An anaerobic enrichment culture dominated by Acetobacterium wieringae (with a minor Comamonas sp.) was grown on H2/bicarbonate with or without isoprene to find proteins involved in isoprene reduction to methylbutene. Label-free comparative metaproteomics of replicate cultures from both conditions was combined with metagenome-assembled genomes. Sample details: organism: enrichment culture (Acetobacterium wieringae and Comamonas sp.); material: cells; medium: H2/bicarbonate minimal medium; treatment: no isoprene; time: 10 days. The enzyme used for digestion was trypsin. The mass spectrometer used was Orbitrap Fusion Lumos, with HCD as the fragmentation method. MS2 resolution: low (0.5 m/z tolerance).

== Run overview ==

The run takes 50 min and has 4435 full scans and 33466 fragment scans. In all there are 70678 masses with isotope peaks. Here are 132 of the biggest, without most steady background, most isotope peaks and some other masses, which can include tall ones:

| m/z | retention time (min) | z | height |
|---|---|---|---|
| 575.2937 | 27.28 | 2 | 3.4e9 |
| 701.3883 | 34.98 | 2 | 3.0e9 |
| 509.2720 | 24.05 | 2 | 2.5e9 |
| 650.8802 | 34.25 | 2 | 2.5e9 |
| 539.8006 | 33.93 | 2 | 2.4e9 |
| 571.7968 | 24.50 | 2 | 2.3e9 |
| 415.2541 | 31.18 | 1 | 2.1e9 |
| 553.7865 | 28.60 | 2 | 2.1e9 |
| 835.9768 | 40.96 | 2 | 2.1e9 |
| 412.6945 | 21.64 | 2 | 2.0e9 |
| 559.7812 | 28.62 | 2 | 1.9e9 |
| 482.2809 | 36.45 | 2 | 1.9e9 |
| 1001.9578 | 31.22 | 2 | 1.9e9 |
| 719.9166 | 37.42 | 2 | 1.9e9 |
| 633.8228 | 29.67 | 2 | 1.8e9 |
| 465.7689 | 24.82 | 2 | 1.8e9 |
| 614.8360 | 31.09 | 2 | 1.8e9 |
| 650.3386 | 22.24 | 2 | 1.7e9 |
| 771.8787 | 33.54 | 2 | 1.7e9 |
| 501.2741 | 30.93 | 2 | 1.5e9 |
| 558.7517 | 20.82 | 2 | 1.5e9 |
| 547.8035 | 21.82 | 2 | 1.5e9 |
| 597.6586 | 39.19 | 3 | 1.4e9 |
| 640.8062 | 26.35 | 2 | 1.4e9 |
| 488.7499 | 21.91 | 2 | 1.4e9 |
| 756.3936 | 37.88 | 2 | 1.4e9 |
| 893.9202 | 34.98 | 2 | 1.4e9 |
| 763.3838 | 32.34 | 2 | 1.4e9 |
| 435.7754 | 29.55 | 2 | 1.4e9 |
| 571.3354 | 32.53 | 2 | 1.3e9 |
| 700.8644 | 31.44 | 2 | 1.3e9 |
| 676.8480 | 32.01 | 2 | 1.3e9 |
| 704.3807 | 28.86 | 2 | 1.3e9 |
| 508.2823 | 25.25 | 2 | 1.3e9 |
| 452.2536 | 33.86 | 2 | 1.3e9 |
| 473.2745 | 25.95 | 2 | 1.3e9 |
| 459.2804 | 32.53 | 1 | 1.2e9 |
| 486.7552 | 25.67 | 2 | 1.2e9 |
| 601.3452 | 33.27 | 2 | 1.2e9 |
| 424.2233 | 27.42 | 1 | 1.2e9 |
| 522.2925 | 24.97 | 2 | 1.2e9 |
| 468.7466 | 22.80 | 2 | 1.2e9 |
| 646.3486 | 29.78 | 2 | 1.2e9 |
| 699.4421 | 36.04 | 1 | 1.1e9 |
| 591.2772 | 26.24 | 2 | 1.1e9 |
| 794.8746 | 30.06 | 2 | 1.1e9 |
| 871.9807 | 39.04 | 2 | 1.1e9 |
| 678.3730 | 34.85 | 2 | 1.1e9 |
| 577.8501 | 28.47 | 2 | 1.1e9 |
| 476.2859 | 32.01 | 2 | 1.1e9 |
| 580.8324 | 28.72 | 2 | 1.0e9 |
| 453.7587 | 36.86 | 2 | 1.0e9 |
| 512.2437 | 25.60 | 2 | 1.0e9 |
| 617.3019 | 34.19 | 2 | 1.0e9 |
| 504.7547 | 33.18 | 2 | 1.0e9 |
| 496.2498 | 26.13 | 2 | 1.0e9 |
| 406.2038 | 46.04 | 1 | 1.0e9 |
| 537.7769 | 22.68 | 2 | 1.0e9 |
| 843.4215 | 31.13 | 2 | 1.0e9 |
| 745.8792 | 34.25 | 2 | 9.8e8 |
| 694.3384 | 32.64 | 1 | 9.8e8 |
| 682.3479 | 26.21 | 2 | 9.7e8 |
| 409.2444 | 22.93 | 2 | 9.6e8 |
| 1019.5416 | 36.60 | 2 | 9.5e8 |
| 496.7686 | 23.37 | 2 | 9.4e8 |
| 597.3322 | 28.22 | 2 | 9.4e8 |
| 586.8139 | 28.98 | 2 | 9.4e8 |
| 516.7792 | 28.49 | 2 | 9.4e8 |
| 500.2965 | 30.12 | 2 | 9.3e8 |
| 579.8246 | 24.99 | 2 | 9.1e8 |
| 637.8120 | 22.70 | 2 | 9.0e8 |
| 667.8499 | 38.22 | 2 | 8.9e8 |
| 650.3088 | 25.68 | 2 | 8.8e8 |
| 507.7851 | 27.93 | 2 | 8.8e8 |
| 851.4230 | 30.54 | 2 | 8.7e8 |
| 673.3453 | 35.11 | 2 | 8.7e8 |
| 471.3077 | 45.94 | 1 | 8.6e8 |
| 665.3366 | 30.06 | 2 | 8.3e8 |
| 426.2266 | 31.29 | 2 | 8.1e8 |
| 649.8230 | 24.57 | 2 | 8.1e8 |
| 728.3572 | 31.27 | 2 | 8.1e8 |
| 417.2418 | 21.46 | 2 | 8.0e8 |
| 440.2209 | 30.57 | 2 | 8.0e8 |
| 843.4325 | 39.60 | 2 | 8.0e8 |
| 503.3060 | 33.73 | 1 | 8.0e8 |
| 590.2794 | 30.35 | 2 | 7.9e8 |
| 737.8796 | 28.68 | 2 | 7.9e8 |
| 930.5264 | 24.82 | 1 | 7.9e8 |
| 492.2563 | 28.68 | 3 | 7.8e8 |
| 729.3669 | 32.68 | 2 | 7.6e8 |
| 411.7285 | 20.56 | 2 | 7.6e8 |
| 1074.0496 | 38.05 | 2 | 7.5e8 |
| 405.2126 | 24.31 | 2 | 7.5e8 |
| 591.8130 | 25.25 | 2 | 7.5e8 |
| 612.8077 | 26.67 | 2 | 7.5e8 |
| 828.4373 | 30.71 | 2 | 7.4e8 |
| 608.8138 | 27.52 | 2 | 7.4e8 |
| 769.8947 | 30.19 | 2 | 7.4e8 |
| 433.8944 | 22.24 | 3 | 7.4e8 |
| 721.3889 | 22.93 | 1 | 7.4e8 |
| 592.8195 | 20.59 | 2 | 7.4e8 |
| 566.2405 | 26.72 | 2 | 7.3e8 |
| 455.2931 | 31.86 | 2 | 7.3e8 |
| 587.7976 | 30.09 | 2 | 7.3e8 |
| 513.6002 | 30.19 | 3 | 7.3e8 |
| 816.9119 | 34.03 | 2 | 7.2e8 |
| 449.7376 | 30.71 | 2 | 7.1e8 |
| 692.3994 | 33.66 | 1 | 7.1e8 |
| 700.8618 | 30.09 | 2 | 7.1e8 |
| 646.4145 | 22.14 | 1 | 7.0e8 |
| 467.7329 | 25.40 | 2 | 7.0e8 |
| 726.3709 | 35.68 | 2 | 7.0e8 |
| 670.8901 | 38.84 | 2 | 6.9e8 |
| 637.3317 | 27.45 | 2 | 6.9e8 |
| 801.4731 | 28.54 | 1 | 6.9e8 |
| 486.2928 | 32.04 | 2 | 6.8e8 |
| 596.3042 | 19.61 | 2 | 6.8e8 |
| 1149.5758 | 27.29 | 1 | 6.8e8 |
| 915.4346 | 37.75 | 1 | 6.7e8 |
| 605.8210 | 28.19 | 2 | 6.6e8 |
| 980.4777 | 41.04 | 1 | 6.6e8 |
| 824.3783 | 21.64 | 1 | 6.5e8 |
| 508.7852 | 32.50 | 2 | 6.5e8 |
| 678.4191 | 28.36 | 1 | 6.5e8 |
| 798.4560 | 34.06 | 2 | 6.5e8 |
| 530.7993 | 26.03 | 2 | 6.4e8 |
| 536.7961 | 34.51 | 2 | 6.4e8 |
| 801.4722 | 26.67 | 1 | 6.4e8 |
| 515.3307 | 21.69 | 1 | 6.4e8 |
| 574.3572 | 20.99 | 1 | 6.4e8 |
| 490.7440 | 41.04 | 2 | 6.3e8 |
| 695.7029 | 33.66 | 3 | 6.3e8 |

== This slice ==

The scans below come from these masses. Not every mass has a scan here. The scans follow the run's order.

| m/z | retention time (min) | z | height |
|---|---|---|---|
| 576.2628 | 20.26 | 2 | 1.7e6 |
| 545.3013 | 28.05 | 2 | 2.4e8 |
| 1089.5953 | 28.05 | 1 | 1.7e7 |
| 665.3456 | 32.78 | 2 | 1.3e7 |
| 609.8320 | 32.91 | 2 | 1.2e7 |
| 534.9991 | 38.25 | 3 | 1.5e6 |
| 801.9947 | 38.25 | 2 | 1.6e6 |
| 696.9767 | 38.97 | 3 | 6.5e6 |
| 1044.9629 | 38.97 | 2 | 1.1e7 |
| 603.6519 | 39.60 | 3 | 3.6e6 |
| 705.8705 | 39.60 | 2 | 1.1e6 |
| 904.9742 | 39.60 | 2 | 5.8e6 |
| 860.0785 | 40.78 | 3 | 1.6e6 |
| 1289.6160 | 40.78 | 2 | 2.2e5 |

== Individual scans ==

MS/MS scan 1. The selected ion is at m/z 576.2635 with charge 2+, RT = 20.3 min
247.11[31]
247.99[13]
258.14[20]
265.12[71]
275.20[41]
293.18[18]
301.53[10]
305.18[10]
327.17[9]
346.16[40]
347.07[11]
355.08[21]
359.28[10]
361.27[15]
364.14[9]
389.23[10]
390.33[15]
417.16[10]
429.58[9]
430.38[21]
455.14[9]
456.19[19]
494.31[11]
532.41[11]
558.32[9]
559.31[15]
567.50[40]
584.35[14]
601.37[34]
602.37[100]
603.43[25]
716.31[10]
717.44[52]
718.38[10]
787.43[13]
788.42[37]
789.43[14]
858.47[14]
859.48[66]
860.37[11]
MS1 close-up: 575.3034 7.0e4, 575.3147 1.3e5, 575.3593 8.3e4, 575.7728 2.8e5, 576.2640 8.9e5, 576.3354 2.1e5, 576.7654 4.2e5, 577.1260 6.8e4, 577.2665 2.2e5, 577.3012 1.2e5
Ion assignments: 390.33 y3 +N[+0.9840]KK, 602.37 y5 +PD, 717.44 y6 +D, 359.28 y6²⁺, 788.42 y7 +A, 859.48 y8 +A, 430.38 y8²⁺, 293.18 b2 +EY, 364.14 b3 +A, 584.35 y5-H2O, 346.16 b3-H2O, 417.16 b4-H2O, 265.12 a2, 275.20 y2 or b2-H2O, 567.50 prec-H2O²⁺, 603.43 y5+i, 718.38 y6+i, 789.43 y7+i
Shortlist:
* EYAADPDN[+0.9840]KK (firm)

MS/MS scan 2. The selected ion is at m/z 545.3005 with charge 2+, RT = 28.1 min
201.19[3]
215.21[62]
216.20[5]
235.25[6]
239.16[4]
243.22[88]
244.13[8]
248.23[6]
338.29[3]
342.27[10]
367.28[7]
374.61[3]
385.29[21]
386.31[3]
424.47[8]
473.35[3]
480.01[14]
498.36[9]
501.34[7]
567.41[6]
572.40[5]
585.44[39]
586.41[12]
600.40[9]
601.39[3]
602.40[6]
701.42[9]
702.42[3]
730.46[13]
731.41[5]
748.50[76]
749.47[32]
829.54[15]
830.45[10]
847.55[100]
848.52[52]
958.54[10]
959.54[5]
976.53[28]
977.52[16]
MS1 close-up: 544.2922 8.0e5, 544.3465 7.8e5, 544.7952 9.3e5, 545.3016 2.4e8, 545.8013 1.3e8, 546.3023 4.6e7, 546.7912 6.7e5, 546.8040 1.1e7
Ion assignments: 248.23 y2 +TK, 385.29 y3 +H, 498.36 y4 +L, 585.44 y5 +S, 748.50 y6 +Y, 847.55 y7 +V, 424.47 y7²⁺, 976.53 y8 +E, 243.22 b2 +LE, 342.27 b3 +V, 367.28 y3-H2O, 567.41 y5-H2O, 730.46 y6-H2O, 829.54 y7-H2O, 958.54 y8-H2O, 480.01 y8-H2O²⁺, 215.21 a2, 386.31 y3+i, 586.41 y5+i, 749.47 y6+i, 830.45 y7-H2O+i, 848.52 y7+i, 977.52 y8+i
Shortlist:
* LEVYSLHTK (firm)

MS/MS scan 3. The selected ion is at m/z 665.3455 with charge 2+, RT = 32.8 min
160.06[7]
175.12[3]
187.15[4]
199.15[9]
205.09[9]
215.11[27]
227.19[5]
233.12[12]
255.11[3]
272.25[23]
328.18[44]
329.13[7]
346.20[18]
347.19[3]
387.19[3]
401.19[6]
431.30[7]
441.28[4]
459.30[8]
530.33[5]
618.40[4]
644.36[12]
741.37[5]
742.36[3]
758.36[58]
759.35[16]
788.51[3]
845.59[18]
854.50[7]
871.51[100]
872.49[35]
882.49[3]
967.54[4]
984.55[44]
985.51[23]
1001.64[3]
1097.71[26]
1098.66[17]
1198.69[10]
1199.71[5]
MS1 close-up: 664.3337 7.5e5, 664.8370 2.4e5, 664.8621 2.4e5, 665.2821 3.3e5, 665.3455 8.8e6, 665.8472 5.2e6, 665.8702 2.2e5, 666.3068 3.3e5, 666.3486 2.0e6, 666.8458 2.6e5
Ion assignments: 175.12 y1 +R, 272.25 y2 +P, 401.19 y3 +E, 530.33 y4 +E, 644.36 y5 +N, 758.36 y6 +N, 871.51 y7 +L, 984.55 y8 +I, 1097.71 y9 +L, 1198.69 y10 +T, 233.12 b2 +MT, 346.20 b3 +L, 459.30 b4 +I, 255.11 y2-NH3, 741.37 y6-NH3, 854.50 y7-NH3, 967.54 y8-NH3, 215.11 b2-H2O, 328.18 b3-H2O, 441.28 b4-H2O, 205.09 a2, 431.30 a4, 742.36 y6-NH3+i, 759.35 y6+i, 872.49 y7+i, 985.51 y8+i, 1098.66 y9+i, 1199.71 y10+i
Shortlist:
* MTLILNNEEPR (firm)

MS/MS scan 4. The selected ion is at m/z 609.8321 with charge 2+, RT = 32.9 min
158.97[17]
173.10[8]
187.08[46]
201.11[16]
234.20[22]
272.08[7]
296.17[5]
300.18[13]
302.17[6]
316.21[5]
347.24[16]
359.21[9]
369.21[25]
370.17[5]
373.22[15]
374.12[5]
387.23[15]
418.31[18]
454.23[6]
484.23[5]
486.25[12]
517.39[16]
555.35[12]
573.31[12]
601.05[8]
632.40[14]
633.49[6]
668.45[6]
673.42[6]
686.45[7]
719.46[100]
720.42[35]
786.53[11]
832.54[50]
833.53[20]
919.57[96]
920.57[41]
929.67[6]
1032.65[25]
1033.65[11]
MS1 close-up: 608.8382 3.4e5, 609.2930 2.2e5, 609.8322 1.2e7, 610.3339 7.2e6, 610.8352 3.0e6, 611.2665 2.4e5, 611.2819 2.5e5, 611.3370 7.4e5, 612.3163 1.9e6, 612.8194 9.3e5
Ion assignments: 234.20 y2 +SK, 347.24 y3 +I, 418.31 y4 +A, 517.39 y5 +V, 632.40 y6 +D, 719.46 y7 +S, 832.54 y8 +I, 919.57 y9 +S, 1032.65 y10 +L, 187.08 b2 +GE, 300.18 b3 +L, 387.23 b4 +S, 369.21 b4-H2O, 272.08 a3, 359.21 a4, 601.05 prec-H2O²⁺, 633.49 y6+i, 720.42 y7+i, 833.53 y8+i, 920.57 y9+i, 1033.65 y10+i
Shortlist:
* GELSISDVAISK (firm)

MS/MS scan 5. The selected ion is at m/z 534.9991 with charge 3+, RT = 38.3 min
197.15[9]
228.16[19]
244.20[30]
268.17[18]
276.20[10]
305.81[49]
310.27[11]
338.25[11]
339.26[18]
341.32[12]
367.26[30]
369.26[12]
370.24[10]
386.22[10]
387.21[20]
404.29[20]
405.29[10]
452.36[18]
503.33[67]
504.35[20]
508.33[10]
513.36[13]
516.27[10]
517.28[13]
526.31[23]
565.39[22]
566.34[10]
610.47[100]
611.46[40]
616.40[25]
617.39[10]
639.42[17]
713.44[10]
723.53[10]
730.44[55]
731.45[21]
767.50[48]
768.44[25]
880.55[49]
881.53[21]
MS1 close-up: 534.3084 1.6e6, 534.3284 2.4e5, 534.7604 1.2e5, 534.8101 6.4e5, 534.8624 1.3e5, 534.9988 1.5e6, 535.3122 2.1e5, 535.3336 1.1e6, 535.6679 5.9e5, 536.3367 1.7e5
Ion assignments: 244.20 y2 +PK, 513.36 y5 +GLV, 610.47 y6 +P, 305.81 y6²⁺, 723.53 y7 +L, 339.26 b3 +IKP, 767.50 b7, 880.55 b8 +I, 508.33 b5-NH3, 565.39 b11-H2O²⁺, 611.46 y6+i, 768.44 b7+i, 881.53 b8+i
Shortlist:
* IKPDAIEILPGLVPK (good)

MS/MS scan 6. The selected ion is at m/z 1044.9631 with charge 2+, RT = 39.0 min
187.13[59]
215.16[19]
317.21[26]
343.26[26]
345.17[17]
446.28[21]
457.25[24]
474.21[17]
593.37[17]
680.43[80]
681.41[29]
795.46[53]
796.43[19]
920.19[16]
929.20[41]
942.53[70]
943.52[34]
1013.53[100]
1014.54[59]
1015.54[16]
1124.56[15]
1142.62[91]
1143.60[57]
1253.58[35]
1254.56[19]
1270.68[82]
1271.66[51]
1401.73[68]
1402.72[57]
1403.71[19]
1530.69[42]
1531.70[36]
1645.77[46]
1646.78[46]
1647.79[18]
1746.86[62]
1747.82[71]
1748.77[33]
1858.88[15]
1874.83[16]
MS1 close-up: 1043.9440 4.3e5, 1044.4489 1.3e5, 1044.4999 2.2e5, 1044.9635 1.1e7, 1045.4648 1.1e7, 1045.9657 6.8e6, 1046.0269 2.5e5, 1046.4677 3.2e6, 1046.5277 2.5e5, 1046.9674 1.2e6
Ion assignments: 317.21 y3 +AAR, 446.28 y4 +E, 593.37 y5 +F, 680.43 y6 +S, 795.46 y7 +D, 942.53 y8 +F, 1013.53 y9 +A, 1142.62 y10 +E, 1270.68 y11 +Q, 1401.73 y12 +M, 1530.69 y13 +E, 1645.77 y14 +D, 1746.86 y15 +T, 1874.83 y16 +Q, 215.16 b2 +TI, 343.26 b3 +Q, 1124.56 y10-H2O, 1253.58 y11-NH3, 187.13 a2, 681.41 y6+i, 796.43 y7+i, 943.52 y8+i, 1014.54 y9+i, 1143.60 y10+i, 1254.56 y11-NH3+i, 1271.66 y11+i, 1402.72 y12+i, 1531.70 y13+i, 1646.78 y14+i, 1747.82 y15+i
Shortlist:
* TIQTDEMQEAFDSFEAAR (firm)

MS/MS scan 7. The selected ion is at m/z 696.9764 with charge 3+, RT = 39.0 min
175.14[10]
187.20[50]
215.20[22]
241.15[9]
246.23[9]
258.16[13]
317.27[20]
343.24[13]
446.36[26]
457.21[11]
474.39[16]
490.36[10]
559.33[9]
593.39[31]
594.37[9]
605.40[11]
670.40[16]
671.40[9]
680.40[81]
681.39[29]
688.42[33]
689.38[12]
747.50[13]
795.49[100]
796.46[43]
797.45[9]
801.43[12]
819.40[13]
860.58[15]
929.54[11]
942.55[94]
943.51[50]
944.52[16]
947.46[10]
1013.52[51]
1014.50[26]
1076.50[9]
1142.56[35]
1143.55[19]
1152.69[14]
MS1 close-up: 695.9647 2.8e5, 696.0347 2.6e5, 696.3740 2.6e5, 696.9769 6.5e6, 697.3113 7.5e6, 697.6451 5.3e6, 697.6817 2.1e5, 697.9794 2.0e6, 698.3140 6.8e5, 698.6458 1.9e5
The same neutral mass as scan 6, at another charge and at about the same time. Recurring here: scan 6's y3, y4, y5, y6, y7, y8, y9 and y10.
Ion assignments: 175.14 y1 +R, 246.23 y2 +A, 317.27 y3 +A, 446.36 y4 +E, 593.39 y5 +F, 680.40 y6 +S, 795.49 y7 +D, 942.55 y8 +F, 1013.52 y9 +A, 1142.56 y10 +E, 215.20 b2 +TI, 343.24 b3 +Q, 559.33 b5 +TD, 688.42 b6 +E, 819.40 b7 +M, 947.46 b8 +Q, 474.39 b8²⁺, 1076.50 b9 +E, 670.40 b6-H2O, 801.43 b7-H2O, 187.20 a2, 594.37 y5+i, 681.39 y6+i, 689.38 b6+i, 796.46 y7+i, 943.51 y8+i, 1014.50 y9+i, 1143.55 y10+i
Shortlist:
* TIQTDEMQEAFDSFEAAR (firm)

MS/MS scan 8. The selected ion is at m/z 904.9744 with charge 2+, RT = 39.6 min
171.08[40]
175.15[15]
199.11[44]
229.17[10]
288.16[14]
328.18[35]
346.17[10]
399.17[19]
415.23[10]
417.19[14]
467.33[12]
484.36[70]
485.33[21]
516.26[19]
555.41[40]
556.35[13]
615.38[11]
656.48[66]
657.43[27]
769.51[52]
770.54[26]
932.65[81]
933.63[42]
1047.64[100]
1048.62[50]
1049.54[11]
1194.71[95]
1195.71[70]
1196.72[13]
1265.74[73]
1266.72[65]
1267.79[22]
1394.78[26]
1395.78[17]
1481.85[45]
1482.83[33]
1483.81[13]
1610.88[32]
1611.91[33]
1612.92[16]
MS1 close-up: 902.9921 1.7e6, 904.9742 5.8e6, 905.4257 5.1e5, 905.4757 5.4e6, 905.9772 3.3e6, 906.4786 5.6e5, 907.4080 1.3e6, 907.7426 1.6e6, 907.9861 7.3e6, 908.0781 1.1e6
Ion assignments: 175.15 y1 +R, 484.36 y4 +PIV, 555.41 y5 +A, 656.48 y6 +T, 769.51 y7 +L, 932.65 y8 +Y, 1047.64 y9 +D, 1194.71 y10 +F, 1265.74 y11 +A, 1394.78 y12 +E, 1481.85 y13 +S, 1610.88 y14 +E, 199.11 b2 +VV, 328.18 b3 +E, 415.23 b4 +S, 615.38 b6 +EA, 171.08 a2, 516.26 a5, 485.33 y4+i, 556.35 y5+i, 657.43 y6+i, 770.54 y7+i, 933.63 y8+i, 1048.62 y9+i, 1195.71 y10+i, 1266.72 y11+i, 1395.78 y12+i, 1482.83 y13+i, 1611.91 y14+i
Shortlist:
* VVESEAFDYLTAPIVR (firm)

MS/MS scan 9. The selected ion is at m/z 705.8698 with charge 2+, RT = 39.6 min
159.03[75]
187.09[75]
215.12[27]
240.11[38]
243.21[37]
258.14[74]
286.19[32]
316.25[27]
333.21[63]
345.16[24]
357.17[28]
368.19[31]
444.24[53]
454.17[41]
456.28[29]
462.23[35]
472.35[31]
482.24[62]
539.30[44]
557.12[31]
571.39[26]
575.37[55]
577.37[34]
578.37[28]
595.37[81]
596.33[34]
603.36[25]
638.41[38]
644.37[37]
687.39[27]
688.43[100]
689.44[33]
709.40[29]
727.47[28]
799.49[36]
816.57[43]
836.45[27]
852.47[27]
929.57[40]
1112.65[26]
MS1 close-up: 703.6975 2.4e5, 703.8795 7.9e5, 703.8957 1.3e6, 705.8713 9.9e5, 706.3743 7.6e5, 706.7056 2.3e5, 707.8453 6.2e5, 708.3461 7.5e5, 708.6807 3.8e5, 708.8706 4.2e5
Ion assignments: 333.21 y2 +WK, 462.23 y3 +E, 575.37 y4 +L, 688.43 y5 +L, 345.16 y5²⁺, 816.57 y6 +Q, 929.57 y7 +L, 240.11 b2 +[-17.0265]-QQ, 368.19 b3 +Q, 482.24 b4 +N, 595.37 b5 +L, 836.45 b7 +QL, 316.25 y2-NH3, 456.28 y7-H2O²⁺, 159.03 Imm-W, 596.33 b5+i, 689.44 y5+i
Shortlist:
* [-17.0265]-QQQNLQLLEWK (firm)

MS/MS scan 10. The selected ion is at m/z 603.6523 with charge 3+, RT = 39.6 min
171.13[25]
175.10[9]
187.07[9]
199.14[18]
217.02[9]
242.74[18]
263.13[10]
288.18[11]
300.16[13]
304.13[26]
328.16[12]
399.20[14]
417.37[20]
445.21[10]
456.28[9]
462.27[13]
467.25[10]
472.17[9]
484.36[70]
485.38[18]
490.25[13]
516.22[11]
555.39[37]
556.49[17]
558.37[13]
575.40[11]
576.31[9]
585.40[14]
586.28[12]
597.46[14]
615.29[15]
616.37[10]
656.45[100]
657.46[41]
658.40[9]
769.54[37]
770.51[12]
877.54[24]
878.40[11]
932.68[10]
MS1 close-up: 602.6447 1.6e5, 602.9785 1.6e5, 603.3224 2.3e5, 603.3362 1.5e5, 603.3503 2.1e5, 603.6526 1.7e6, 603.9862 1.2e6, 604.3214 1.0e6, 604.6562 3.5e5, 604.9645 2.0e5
Same neutral mass as scan 8, at another charge and at about the same time. Recurring here: scan 8's b3, b6, y1, y4, y5, y6, y7 and y8.
Ion assignments: 175.10 y1 +R, 484.36 y4 +PIV, 242.74 y4²⁺, 555.39 y5 +A, 656.45 y6 +T, 769.54 y7 +L, 932.68 y8 +Y, 199.14 b2 +VV, 328.16 b3 +E, 615.29 b6 +SEA, 877.54 b8 +FD, 171.13 a2, 300.16 a3, 467.25 y8²⁺ or y4-NH3, 485.38 y4+i, 556.49 y5+i, 657.46 y6+i, 770.51 y7+i, 878.40 b8+i
Shortlist:
* VVESEAFDYLTAPIVR (firm)

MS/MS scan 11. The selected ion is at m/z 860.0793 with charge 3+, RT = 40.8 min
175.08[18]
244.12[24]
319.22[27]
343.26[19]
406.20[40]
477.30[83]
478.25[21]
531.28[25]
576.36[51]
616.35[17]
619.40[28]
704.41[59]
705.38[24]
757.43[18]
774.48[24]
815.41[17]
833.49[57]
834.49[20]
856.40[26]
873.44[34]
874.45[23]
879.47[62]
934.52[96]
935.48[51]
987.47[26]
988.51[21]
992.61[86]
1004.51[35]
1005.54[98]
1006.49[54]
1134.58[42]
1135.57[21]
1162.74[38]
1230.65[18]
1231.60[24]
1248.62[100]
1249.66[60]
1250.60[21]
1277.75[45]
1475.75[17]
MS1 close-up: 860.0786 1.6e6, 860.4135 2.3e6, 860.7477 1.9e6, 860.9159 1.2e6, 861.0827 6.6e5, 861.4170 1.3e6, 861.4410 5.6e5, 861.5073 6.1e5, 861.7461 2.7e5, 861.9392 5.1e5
Ion assignments: 175.08 y1 +R, 319.22 y3 +GS, 406.20 y4 +S, 477.30 y5 +A, 576.36 y6 +V, 704.41 y7 +Q, 833.49 y8 +E, 934.52 y9 +T, 1005.54 y10 +A, 1134.58 y11 +E, 1248.62 y12 +N, 1475.75 y14 +NI, 531.28 b5, 774.48 b7 +NE, 1004.51 b9 +VM, 244.12 y2-H2O, 815.41 y8-H2O, 1230.65 y12-H2O, 1231.60 y12-NH3, 757.43 b7-NH3, 856.40 b8-NH3, 873.44 b8 or b16²⁺, 987.47 b9-NH3 or y10-H2O, 478.25 y5+i, 705.38 y7+i, 834.49 y8+i, 935.48 y9+i, 1006.49 y10+i, 1135.57 y11+i, 1249.66 y12+i
Shortlist:
* MATNINEVMVNINEATEQVASGSR (firm)

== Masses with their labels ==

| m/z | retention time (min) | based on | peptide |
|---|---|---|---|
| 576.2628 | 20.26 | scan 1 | EYAADPDN[+0.9840]KK |
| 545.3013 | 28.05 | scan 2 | LEVYSLHTK |
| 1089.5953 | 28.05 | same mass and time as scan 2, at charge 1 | LEVYSLHTK |
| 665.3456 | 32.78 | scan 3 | MTLILNNEEPR |
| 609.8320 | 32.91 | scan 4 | GELSISDVAISK |
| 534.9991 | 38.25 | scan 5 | IKPDAIEILPGLVPK |
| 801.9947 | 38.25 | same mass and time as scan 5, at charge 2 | IKPDAIEILPGLVPK |
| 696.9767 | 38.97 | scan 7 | TIQTDEMQEAFDSFEAAR |
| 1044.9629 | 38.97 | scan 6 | TIQTDEMQEAFDSFEAAR |
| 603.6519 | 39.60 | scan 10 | VVESEAFDYLTAPIVR |
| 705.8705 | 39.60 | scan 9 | [-17.0265]-QQQNLQLLEWK |
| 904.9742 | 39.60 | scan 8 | VVESEAFDYLTAPIVR |
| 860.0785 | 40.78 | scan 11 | MATNINEVMVNINEATEQVASGSR |
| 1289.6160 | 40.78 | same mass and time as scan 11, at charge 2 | MATNINEVMVNINEATEQVASGSR |